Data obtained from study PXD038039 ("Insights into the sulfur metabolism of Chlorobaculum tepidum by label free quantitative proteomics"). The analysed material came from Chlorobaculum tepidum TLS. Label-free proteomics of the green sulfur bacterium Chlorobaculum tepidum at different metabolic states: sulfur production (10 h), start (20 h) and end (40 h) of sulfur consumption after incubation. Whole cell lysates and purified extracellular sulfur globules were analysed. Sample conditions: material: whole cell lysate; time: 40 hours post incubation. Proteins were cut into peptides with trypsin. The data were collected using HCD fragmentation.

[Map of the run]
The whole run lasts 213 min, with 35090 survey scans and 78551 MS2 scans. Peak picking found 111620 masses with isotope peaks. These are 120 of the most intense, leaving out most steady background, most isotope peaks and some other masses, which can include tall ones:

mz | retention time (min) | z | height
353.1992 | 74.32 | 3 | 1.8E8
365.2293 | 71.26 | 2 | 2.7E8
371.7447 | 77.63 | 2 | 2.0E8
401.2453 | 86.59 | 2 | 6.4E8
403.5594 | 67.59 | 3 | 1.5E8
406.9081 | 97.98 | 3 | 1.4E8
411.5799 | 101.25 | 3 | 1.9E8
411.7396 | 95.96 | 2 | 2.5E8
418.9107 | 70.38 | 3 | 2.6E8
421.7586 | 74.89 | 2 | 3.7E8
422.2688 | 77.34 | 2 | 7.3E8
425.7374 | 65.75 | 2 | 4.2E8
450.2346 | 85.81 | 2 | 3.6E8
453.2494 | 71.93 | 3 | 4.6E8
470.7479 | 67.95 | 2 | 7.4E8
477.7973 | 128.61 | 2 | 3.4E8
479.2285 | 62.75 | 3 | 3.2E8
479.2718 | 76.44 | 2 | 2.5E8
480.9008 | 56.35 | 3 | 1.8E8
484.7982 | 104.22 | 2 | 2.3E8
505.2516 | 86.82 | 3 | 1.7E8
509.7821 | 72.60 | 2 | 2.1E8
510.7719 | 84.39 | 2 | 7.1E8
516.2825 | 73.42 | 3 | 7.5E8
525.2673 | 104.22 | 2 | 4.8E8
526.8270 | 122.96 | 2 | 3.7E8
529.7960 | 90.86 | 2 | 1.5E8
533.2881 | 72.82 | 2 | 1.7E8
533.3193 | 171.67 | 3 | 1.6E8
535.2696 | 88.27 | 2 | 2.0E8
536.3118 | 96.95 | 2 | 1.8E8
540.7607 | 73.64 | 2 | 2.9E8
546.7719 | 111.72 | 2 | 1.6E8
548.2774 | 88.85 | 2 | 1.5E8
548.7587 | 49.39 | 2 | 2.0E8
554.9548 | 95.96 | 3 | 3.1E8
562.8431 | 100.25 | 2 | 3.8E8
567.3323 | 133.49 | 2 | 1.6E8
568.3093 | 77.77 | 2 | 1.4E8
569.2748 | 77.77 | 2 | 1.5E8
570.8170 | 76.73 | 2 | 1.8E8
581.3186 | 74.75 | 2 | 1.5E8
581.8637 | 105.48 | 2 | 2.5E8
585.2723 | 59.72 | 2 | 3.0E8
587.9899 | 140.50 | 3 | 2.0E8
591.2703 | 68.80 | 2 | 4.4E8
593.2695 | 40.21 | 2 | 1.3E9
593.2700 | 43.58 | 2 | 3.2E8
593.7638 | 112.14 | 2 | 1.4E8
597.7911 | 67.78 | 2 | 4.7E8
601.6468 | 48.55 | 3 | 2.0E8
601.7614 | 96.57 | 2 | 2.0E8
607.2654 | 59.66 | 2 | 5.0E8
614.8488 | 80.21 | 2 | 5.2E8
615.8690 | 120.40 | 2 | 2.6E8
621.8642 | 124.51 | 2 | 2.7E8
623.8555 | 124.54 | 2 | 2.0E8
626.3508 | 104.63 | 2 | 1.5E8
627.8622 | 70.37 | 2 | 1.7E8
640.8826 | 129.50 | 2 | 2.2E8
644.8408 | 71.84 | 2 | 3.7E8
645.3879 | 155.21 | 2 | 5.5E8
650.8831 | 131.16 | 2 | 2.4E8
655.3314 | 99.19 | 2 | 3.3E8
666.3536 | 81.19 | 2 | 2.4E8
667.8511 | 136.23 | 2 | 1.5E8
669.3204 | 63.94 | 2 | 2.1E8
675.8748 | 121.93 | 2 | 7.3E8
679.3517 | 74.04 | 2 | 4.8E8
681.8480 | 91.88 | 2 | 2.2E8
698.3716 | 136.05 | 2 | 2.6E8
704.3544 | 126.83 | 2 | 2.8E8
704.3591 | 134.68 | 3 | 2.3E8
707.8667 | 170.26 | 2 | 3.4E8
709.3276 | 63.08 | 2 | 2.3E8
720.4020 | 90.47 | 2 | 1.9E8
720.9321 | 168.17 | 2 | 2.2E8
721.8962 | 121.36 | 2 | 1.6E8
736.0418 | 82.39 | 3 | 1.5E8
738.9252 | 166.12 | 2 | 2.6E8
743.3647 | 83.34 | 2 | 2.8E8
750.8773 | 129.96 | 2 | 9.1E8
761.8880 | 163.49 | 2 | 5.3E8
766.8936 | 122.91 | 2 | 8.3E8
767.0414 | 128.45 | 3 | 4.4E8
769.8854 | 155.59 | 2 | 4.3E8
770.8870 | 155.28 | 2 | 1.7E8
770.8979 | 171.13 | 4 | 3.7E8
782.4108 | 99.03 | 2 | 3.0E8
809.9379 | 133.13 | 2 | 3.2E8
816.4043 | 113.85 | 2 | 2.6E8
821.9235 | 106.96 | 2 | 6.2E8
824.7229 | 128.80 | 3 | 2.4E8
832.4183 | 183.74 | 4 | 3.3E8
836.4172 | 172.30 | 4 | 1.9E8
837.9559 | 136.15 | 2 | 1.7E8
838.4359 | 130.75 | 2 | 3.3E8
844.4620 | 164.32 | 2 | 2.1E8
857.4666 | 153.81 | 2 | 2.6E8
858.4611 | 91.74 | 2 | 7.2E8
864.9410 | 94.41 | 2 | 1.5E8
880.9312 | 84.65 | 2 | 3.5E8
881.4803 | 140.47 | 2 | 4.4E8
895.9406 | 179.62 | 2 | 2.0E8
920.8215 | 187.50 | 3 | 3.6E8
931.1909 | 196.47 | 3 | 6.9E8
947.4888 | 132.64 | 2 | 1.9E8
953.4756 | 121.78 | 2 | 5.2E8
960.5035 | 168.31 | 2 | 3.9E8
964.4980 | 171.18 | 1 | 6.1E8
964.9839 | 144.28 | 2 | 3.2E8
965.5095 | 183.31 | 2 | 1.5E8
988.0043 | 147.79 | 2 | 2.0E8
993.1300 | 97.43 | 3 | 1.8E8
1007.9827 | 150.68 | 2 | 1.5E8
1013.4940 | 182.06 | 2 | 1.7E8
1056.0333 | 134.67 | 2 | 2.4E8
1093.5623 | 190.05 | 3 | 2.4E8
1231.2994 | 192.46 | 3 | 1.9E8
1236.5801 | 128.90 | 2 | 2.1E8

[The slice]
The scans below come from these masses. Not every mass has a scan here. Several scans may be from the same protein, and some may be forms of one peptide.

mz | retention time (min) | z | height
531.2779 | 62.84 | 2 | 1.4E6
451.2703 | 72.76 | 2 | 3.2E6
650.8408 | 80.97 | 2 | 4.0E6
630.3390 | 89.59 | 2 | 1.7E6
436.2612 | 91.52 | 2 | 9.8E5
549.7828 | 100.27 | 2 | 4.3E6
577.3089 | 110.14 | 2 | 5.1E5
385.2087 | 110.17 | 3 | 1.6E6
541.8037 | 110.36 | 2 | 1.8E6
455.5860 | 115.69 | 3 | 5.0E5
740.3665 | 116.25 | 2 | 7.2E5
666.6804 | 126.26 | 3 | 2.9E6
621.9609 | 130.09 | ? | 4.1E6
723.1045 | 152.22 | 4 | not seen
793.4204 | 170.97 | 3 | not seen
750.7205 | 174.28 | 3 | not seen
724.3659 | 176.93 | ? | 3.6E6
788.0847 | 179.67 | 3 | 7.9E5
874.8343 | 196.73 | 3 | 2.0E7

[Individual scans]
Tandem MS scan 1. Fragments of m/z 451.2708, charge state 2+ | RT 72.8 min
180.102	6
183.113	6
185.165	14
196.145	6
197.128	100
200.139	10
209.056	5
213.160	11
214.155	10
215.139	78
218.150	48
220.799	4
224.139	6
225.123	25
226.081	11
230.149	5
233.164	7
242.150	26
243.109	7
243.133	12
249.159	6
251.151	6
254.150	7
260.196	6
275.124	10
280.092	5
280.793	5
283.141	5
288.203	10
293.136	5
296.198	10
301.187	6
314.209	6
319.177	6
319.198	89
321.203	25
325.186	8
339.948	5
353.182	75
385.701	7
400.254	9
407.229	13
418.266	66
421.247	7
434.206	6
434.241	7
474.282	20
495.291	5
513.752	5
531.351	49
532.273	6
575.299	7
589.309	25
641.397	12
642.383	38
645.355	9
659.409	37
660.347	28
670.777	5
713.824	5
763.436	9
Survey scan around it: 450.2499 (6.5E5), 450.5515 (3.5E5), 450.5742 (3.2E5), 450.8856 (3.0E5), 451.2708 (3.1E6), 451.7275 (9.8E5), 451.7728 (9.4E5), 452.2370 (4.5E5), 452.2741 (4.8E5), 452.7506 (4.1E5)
Rank 1: ELQIVTAK, probability 0.99
Explained peaks: y3 = 319.198, a2 = 215.139, b3-H2O = 353.182, y4 = 418.266, y5 = 531.351, y2 = 218.150, y6-NH3 = 642.383, y6 = 659.409, int(LQ) = 242.150, y6-H2O++ = 321.203, b2-H2O = 225.123, int(IV-CO) = 185.165, y6-H2O = 641.397, b2 = 243.133, int(IV) = 213.160, int(IVT-H2O) = 296.198, y2-H2O = 200.139, int(LQ-CO) = 214.155, y4-H2O = 400.254, y3-H2O = 301.187, int(IVT) = 314.209

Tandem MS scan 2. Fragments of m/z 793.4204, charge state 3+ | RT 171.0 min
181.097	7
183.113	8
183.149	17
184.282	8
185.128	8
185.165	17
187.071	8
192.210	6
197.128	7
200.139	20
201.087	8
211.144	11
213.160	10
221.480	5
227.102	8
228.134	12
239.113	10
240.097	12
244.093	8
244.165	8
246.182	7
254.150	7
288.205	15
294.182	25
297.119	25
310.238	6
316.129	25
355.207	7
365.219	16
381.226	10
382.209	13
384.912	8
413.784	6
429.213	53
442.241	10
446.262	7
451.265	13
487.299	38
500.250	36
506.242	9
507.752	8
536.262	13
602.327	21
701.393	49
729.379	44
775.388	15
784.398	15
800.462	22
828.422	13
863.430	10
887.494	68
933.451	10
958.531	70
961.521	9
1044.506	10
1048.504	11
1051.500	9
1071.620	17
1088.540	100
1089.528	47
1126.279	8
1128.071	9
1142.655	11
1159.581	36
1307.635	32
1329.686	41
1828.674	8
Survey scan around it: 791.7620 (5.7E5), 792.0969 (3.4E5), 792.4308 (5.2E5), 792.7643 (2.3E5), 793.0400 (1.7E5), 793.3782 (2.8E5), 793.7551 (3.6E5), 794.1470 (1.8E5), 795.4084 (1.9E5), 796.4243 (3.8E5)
Rank 1: KINM[+15.9949]LEEGTGFALASVVDQAIR, probability 0.90
Explained peaks: y9 = 958.531, y8 = 887.494, b7-NH3++ = 429.213, y6 = 701.393, b10 = 1089.528, y4 = 487.299, b12 = 1307.635, y7 = 800.462, y5 = 602.327, y10 = 1071.620, y2 = 288.205, b10-H2O++ = 536.262, y11 = 1142.655, b9-H2O++ = 507.752

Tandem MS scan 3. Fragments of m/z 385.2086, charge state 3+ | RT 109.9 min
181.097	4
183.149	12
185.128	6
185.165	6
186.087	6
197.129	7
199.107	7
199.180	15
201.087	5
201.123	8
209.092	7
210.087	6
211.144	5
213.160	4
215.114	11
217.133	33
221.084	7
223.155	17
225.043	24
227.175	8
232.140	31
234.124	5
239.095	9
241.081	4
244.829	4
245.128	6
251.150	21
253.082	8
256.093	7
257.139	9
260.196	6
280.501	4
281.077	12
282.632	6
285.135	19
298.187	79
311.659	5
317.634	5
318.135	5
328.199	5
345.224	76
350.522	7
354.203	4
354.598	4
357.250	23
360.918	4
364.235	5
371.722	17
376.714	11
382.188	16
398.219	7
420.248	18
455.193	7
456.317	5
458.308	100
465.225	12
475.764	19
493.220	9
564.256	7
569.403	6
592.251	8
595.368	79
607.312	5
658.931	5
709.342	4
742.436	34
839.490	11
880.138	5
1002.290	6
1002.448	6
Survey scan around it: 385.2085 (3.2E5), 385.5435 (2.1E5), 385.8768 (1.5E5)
Rank 1: NAEPFHLLGR, probability 0.99
Explained peaks: y4 = 458.308, y5 = 595.368, y5++ = 298.187, y3 = 345.224, y6 = 742.436, int(PF-CO) = 217.133, y2 = 232.140, int(HL) = 251.150, int(FH) = 285.135, y8-H2O++ = 475.764, y7++ = 420.248, int(HL-CO) = 223.155, y6++ = 371.722, int(PFH) = 382.188, int(LL-CO) = 199.180, y2-NH3 = 215.114, y7 = 839.490, int(FH-CO) = 257.139, int(LL) = 227.175, int(FHL) = 398.219, b2 = 186.087, int(PF) = 245.128, int(AE) = 201.087, y3-NH3 = 328.199, int(HLL) = 364.235, y7+++ = 280.501

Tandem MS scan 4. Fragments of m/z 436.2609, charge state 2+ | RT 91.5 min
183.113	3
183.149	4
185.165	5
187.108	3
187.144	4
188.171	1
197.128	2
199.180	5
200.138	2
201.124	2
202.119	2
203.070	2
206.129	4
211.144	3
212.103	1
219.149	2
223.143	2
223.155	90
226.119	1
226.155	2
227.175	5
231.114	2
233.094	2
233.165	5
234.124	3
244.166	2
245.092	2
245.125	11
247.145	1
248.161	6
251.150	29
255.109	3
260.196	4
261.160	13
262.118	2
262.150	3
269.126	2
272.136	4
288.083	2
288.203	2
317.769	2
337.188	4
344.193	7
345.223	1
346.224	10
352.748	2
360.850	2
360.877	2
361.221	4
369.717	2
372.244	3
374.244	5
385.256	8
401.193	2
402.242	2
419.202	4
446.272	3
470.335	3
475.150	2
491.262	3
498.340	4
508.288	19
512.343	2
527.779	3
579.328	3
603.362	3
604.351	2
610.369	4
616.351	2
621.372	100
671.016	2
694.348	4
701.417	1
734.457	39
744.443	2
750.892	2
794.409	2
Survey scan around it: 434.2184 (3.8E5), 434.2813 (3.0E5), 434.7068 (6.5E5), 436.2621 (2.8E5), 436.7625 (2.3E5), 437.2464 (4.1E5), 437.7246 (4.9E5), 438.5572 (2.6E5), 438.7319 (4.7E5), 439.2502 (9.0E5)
Rank 1: HIIFVSR, probability 0.99
Explained peaks: y5 = 621.372, a2 = 223.155, y6 = 734.457, b2 = 251.150, y4 = 508.288, int(IF) = 261.160, y2-NH3 = 245.125, b3-H2O = 346.224, y3-NH3 = 344.193, int(II) = 227.175, int(IIF) = 374.244, int(IF-CO) = 233.165, int(II-CO) = 199.180, y3 = 361.221, b5 = 610.369, int(VS) = 187.108, y2 = 262.150, y5-H2O = 603.362, y4-NH3 = 491.262, y5-NH3 = 604.351, int(FV-CO) = 219.149, int(FV) = 247.145

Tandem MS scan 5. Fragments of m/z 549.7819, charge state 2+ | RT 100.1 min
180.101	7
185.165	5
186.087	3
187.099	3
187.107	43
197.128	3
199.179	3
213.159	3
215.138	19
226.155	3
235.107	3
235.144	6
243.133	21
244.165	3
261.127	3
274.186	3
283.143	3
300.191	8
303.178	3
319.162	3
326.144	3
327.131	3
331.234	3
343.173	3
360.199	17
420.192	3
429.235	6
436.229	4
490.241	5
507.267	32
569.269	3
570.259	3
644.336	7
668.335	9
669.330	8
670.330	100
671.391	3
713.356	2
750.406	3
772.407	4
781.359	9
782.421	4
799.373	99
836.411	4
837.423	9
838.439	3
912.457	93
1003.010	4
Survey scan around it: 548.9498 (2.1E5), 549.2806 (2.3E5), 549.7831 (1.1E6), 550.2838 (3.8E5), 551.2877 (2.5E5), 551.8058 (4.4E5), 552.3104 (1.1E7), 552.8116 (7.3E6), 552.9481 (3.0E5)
Rank 1: SVIEYFGQR, probability 0.99
Explained peaks: y5 = 670.330, y6 = 799.373, y7 = 912.457, b2 = 187.107, y4 = 507.267, int(IE) = 243.133, int(IE-CO) = 215.138, y3 = 360.199, y6-H2O = 781.359, b3 = 300.191, b4 = 429.235, y4-NH3 = 490.241, int(VI-CO) = 185.165, int(VI) = 213.159, y2 = 303.178, y3-NH3 = 343.173, int(GQ) = 186.087

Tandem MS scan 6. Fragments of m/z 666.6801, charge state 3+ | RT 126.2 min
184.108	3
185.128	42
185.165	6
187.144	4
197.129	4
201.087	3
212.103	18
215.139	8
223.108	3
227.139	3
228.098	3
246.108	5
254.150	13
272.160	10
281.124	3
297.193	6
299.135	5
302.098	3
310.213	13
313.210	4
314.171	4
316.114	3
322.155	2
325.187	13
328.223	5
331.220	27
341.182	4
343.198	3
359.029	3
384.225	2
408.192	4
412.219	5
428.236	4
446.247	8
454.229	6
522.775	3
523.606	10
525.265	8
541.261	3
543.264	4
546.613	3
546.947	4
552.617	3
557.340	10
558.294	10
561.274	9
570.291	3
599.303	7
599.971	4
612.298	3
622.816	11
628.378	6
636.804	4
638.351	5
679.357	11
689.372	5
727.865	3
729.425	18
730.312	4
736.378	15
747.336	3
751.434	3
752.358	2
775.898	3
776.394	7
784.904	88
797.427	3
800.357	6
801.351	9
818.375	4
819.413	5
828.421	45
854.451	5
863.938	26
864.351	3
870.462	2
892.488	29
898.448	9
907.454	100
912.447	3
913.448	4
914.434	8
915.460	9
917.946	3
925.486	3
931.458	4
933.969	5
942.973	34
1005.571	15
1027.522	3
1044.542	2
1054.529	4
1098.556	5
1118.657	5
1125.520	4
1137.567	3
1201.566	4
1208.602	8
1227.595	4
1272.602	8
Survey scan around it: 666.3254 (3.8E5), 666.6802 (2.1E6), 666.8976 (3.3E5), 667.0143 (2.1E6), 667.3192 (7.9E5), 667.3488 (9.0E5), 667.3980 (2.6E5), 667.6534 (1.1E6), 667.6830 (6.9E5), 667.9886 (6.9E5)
Rank 1: LASASPNLEAILAADDDRR, probability 0.99
Explained peaks: y17++ = 907.454, y14++ = 784.904, y15++ = 828.421, b2 = 185.128, y18++ = 942.973, y2 = 331.220, y16++ = 863.938, int(PN) = 212.103, y13++ = 736.378, b3-H2O = 254.150, b4-H2O = 325.187, y11++ = 622.816, y12++ = 679.357, y10++ = 558.294, b3 = 272.160, y7-NH3 = 801.351, y4 = 561.274, y17-H2O++ = 898.448, y3 = 446.247, y8-NH3 = 914.434, int(PNLEA) = 525.265, y14-NH3++ = 776.394, y7-H2O = 800.357, int(PNLE) = 454.229, y18-H2O++ = 933.969, y15-H2O++ = 819.413, int(PNLEAI) = 638.351, b5-H2O = 412.219, int(SPN) = 299.135, y10-NH3 = 1098.556, int(SAS) = 246.108, y8-H2O = 913.448, y7 = 818.375, y11-NH3 = 1227.595, int(LEA) = 314.171, y4-H2O = 543.264, y2-H2O = 313.210, y8 = 931.458, y6-NH3 = 730.312, y3-H2O = 428.236, int(SAS-H2O) = 228.098, y9-NH3 = 1027.522, int(PN-CO) = 184.108, int(ADD) = 302.098, y6 = 747.336, y13-NH3++ = 727.865, y14-H2O++ = 775.898, int(SPN-H2O) = 281.124, b4 = 343.198, y9++ = 522.775, int(EA) = 201.087, y9 = 1044.542
Looks chimeric with: ITILYTAPTAIR, charge 2, m/z 666.90; its peaks: b2 = 215.139, b3 = 328.223, y5 = 557.340, y6 = 628.378, y7 = 729.425, y8 = 892.488, y9 = 1005.571, y10 = 1118.657

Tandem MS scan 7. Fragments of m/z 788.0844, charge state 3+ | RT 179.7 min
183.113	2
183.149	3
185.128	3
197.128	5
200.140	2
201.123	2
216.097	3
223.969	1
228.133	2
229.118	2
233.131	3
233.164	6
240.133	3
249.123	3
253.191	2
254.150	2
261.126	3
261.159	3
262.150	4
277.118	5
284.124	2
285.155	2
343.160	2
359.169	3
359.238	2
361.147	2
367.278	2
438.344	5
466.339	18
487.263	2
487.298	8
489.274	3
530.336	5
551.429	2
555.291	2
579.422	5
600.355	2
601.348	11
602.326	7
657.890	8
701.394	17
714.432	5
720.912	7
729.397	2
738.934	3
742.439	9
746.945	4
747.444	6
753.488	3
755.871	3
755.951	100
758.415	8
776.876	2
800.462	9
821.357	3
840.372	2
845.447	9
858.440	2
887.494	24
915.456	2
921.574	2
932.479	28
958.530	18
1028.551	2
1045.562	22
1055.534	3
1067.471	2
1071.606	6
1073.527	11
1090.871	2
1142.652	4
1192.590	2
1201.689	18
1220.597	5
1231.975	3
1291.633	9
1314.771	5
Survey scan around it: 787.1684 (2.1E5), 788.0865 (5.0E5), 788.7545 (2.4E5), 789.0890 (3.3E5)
Compared with scan 2, the neutral mass is about 16.01 Da lighter. The peaks in common include scan 2's y4, y5, y6, y7, y8, y9, y10 and y11. Moved by the same mass: scan 2's b10 to 1073.527, b12 to 1291.633.
Rank 1: KINMLEEGTGFALASVVDQAIR, probability 0.99
Explained peaks: y8 = 887.494, y9 = 958.530, y6 = 701.394, b10 = 1073.527, y7 = 800.462, b12 = 1291.633, y4 = 487.298, y5 = 602.326, y10 = 1071.606, b11 = 1220.597, y11 = 1142.652, int(GTG) = 216.097, b7 = 858.440, b6 = 729.397, b8 = 915.456, b5 = 600.355, y3 = 359.238, int(VDQ) = 343.160

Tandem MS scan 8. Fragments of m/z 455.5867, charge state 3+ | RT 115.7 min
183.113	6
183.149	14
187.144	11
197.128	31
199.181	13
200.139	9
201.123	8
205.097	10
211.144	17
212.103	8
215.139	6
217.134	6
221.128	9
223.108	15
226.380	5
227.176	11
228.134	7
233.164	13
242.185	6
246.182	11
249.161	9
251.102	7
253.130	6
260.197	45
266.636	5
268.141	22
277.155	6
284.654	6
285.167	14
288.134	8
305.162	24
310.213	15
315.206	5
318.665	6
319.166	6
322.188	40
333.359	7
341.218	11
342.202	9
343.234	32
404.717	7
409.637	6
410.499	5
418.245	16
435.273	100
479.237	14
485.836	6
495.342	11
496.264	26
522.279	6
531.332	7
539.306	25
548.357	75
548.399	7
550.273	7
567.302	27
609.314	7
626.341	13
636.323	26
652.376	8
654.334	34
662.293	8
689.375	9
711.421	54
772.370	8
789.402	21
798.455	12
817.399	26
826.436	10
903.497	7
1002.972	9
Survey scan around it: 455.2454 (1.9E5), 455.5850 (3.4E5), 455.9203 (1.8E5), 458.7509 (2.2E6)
Rank 1: QRPNASYLLFR, probability 0.99
Explained peaks: y3 = 435.273, y4 = 548.357, y5 = 711.421, y2 = 322.188, b6 = 654.334, b5 = 567.302, b6-H2O = 636.323, b7 = 817.399, b4 = 496.264, a5 = 539.306, y2-NH3 = 305.162, b2-NH3 = 268.141, a7 = 789.402, y3-NH3 = 418.245, int(SY-CO) = 223.108, b4-NH3 = 479.237, b2 = 285.167, int(LL-CO) = 199.181, a6 = 626.341, y6 = 798.455, int(LL) = 227.176, int(YL-CO) = 249.161, int(PN) = 212.103, int(SY) = 251.102, b5-NH3 = 550.273, y4-NH3 = 531.332, int(YL) = 277.155, b6-H2O++ = 318.665

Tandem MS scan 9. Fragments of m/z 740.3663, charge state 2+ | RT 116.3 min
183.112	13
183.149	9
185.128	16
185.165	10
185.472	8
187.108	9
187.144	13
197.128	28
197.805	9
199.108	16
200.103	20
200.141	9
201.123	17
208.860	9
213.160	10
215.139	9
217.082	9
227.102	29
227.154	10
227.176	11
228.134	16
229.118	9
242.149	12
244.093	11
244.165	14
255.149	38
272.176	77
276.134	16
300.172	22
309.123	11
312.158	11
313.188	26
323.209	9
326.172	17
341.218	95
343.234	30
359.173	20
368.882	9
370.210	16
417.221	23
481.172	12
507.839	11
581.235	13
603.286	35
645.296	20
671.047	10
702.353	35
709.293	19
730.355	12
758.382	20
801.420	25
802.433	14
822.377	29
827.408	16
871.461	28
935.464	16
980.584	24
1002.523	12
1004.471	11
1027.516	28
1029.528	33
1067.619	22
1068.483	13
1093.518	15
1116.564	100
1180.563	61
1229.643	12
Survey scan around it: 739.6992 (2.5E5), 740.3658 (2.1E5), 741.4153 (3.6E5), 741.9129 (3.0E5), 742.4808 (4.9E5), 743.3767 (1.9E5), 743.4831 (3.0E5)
Rank 1: WLSGTLLQSM[+15.9949]GDR, probability 0.99
Explained peaks: y11-CH4SO = 1116.564, a2 = 272.176, y11 = 1180.563, y10-CH4SO = 1029.528, y7 = 822.377, y8-CH4SO = 871.461, b2 = 300.172, y7-CH4SO = 758.382, y6-CH4SO = 645.296, y6 = 709.293, y8 = 935.464, y5 = 581.235, y12-CH4SO = 1229.643

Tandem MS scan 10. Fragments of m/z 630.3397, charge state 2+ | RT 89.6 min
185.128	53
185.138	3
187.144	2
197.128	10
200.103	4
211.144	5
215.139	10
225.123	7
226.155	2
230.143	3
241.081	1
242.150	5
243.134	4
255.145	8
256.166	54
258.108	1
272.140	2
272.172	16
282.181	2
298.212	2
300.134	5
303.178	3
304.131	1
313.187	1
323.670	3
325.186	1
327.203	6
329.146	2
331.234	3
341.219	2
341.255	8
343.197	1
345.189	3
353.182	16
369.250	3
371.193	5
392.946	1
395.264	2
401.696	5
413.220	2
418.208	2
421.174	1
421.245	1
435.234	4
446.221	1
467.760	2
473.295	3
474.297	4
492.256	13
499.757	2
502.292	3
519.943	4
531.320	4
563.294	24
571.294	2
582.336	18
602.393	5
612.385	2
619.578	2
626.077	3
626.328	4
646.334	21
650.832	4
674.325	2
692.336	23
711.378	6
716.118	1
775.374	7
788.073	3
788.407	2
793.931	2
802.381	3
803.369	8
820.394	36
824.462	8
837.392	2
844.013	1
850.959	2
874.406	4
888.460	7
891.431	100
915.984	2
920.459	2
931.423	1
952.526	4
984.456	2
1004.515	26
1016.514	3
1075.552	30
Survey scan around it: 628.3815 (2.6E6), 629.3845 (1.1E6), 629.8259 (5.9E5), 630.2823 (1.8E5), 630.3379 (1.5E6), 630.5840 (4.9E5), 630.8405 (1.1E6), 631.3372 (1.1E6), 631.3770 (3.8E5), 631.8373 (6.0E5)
Rank 1: ALAIAQEAGYPR, probability 0.99
Explained peaks: y8 = 891.431, b3 = 256.166, b2 = 185.128, y7 = 820.394, y10 = 1075.552, y9 = 1004.515, y5 = 563.294, y6 = 692.336, y2 = 272.172, y4 = 492.256, y2-NH3 = 255.145, a4 = 341.255, y7-NH3 = 803.369, y7-H2O++ = 401.696, y3 = 435.234, int(AQ) = 200.103, y8-NH3 = 874.406, b4 = 369.250, y7-H2O = 802.381, int(AQE) = 329.146, int(LAI) = 298.212, y3-NH3 = 418.208, y6-H2O = 674.325, int(IAQ) = 313.187, y8++ = 446.221, int(QE) = 258.108, int(EAGY) = 421.174

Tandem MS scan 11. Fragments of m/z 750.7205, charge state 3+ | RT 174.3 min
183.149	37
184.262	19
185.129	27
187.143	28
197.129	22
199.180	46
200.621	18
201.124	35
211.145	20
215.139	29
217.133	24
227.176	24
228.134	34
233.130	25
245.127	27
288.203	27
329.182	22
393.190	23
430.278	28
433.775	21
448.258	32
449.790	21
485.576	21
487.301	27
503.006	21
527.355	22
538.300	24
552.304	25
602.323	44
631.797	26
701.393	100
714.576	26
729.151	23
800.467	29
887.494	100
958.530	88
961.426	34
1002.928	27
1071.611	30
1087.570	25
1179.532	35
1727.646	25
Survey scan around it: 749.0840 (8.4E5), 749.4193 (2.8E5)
Compared with scan 2, this peptide measures about 128.10 Da lighter. Shared peaks include that scan's y2, y4, y5, y6, y7, y8, y9 and y10. Shifted by that mass: scan 2's b10 to 961.426 (b9 here), b12 to 1179.532 (b11 here).
Rank 1: INM[+15.9949]LEEGTGFALASVVDQAIR, probability 0.99
Explained peaks: y6 = 701.393, y8 = 887.494, y9 = 958.530, y5 = 602.323, b11 = 1179.532, b2 = 228.134, b9 = 961.426, y10 = 1071.611, y7 = 800.467, y2 = 288.203, y4 = 487.301, int(AL) = 185.129

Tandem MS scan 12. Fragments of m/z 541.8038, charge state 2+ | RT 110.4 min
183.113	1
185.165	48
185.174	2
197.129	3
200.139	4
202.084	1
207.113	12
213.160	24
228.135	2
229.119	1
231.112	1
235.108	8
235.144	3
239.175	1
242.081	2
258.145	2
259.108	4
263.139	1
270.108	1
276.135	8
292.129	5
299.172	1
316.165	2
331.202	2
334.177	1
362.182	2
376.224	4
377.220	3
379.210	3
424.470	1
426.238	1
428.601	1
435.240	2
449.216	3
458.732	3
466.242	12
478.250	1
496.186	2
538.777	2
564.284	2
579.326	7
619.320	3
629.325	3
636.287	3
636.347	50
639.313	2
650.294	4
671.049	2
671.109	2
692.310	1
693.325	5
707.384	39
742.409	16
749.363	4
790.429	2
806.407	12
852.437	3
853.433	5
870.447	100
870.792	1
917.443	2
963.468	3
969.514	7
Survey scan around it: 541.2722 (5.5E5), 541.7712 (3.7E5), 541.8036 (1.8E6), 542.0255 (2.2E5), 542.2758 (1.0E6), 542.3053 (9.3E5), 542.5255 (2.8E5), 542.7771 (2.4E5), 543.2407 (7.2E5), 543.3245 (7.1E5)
Rank 1: LVYAGISGFR, probability 0.99
Explained peaks: y8 = 870.447, y6 = 636.347, a2 = 185.165, y7 = 707.384, b2 = 213.160, int(YA-CO) = 207.113, y4 = 466.242, int(YA) = 235.108, y9 = 969.514, y5 = 579.326, int(YAG) = 292.129, b3 = 376.224, y4-NH3 = 449.216, y3 = 379.210, y8-H2O = 852.437, int(VY-CO) = 235.144, y6-NH3 = 619.320, int(GIS) = 258.145, y3-NH3 = 362.182, int(VYA) = 334.177, int(VY) = 263.139

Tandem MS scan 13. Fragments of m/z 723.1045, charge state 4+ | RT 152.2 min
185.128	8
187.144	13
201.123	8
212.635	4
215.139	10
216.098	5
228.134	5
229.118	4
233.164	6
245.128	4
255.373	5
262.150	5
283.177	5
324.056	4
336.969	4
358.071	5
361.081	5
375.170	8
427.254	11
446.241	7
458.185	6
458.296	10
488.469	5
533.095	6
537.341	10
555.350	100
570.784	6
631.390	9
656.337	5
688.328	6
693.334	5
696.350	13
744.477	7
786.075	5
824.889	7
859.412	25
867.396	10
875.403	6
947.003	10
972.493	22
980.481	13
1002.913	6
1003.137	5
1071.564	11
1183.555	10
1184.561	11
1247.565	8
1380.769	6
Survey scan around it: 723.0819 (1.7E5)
Rank 1: LFHPEDQLFLSWKPM[+15.9949]QENEDAGLK isolated at M+1, probability 0.90
Explained peaks: b8 = 980.481, b19-H2O++ = 1184.561, b7 = 867.396, y11-CH4SO = 1183.555, y11 = 1247.565, y14++ = 824.889, y8 = 875.403, y12++ = 688.328, a2 = 233.164

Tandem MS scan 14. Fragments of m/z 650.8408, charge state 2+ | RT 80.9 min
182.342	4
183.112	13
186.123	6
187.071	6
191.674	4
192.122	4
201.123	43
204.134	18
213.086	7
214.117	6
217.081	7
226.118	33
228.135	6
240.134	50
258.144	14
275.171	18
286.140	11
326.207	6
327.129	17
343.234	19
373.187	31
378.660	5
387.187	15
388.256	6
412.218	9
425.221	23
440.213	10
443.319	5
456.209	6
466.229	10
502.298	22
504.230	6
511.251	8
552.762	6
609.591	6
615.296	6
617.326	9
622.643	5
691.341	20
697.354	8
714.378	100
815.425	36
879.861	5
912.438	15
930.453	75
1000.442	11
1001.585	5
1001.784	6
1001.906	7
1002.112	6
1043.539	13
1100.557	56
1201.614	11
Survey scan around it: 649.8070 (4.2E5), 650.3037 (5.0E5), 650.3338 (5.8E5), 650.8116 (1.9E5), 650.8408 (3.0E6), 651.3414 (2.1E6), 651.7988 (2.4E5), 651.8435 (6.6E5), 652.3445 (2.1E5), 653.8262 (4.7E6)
Rank 1: VTGLDTPDNLAGK, probability 0.99
Explained peaks: y7 = 714.378, y9 = 930.453, y11 = 1100.557, b3-H2O = 240.134, b2 = 201.123, y8 = 815.425, y5 = 502.298, y2 = 204.134, y3 = 275.171, int(PDN) = 327.129, y9-H2O = 912.438, int(TGLD) = 387.187, b3 = 258.144, y10 = 1043.539, b2-H2O = 183.112, int(GLD) = 286.140, y12 = 1201.614, int(PDNL) = 440.213, y6 = 617.326, y7-NH3 = 697.354, int(PDNLA) = 511.251, int(PD) = 213.086, int(DT) = 217.081, y2-H2O = 186.123, y4 = 388.256, int(NL) = 228.135

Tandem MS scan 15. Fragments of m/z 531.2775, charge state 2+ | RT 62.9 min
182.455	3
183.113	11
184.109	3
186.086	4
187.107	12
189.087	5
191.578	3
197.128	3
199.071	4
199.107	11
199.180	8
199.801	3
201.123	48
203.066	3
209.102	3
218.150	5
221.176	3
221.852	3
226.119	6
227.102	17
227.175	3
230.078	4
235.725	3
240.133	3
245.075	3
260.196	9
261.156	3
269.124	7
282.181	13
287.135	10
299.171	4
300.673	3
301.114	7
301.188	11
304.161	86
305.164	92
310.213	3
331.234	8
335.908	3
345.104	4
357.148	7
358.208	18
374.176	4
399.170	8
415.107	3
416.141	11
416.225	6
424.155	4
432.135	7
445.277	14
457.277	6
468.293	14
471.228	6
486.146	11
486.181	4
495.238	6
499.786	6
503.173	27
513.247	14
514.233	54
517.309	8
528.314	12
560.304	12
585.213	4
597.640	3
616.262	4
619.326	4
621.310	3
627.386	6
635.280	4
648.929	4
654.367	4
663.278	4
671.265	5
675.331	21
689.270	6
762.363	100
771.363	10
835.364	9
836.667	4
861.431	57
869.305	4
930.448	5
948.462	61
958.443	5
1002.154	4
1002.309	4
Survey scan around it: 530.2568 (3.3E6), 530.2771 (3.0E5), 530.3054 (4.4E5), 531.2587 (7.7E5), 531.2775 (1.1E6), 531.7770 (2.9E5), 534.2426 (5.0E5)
Rank 1: LSVSDDNAIK, probability 0.99
Explained peaks: y7 = 762.363, y9 = 948.462, y8 = 861.431, b2 = 201.123, y6 = 675.331, y4 = 445.277, b3-H2O = 282.181, y5 = 560.304, b2-H2O = 183.113, int(DDNA) = 416.141, y2 = 260.196, y3 = 331.234, int(SDDN) = 432.135, int(DNA) = 301.114, y9-H2O = 930.448, int(DDN) = 345.104, int(NAI) = 299.171

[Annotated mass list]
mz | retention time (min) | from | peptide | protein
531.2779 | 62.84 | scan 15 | LSVSDDNAIK | TPR domain protein (Q8KB00)
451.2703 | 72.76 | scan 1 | ELQIVTAK | TPR domain protein (Q8KB00)
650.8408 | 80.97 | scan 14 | VTGLDTPDNLAGK | TPR domain protein (Q8KB00)
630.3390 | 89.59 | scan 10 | ALAIAQEAGYPR | TPR domain protein (Q8KB00)
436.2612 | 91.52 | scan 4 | HIIFVSR | TPR domain protein (Q8KB00)
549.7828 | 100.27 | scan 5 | SVIEYFGQR | TPR domain protein (Q8KB00)
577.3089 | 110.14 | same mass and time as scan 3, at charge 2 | NAEPFHLLGR | TPR domain protein (Q8KB00)
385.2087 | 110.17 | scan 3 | NAEPFHLLGR | TPR domain protein (Q8KB00)
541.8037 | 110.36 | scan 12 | LVYAGISGFR | TPR domain protein (Q8KB00)
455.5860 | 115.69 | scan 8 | QRPNASYLLFR | TPR domain protein (Q8KB00)
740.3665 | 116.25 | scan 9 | WLSGTLLQSM[+15.9949]GDR | TPR domain protein (Q8KB00)
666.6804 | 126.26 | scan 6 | LASASPNLEAILAADDDRR | TPR domain protein (Q8KB00)
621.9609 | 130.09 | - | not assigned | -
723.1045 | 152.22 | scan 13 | LFHPEDQLFLSWKPM[+15.9949]QENEDAGLK isolated at M+1 | TPR domain protein (Q8KB00)
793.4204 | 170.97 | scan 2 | KINM[+15.9949]LEEGTGFALASVVDQAIR | TPR domain protein (Q8KB00)
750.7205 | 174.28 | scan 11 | INM[+15.9949]LEEGTGFALASVVDQAIR | TPR domain protein (Q8KB00)
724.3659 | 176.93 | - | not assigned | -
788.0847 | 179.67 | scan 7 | KINMLEEGTGFALASVVDQAIR | TPR domain protein (Q8KB00)
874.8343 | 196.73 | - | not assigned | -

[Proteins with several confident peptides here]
- Scans 1, 2, 3, 4, 5, 6, 7, 8, 9, 10, 11, 12, 13, 14 and 15: 14 peptides of TPR domain protein (CT1998, Q8KB00). These scans cover residues 170-179, 195-207, 242-264, 286-294, 380-389, 415-436, 499-506, 523-554, 560-576 and 623-646 of its 687 residues.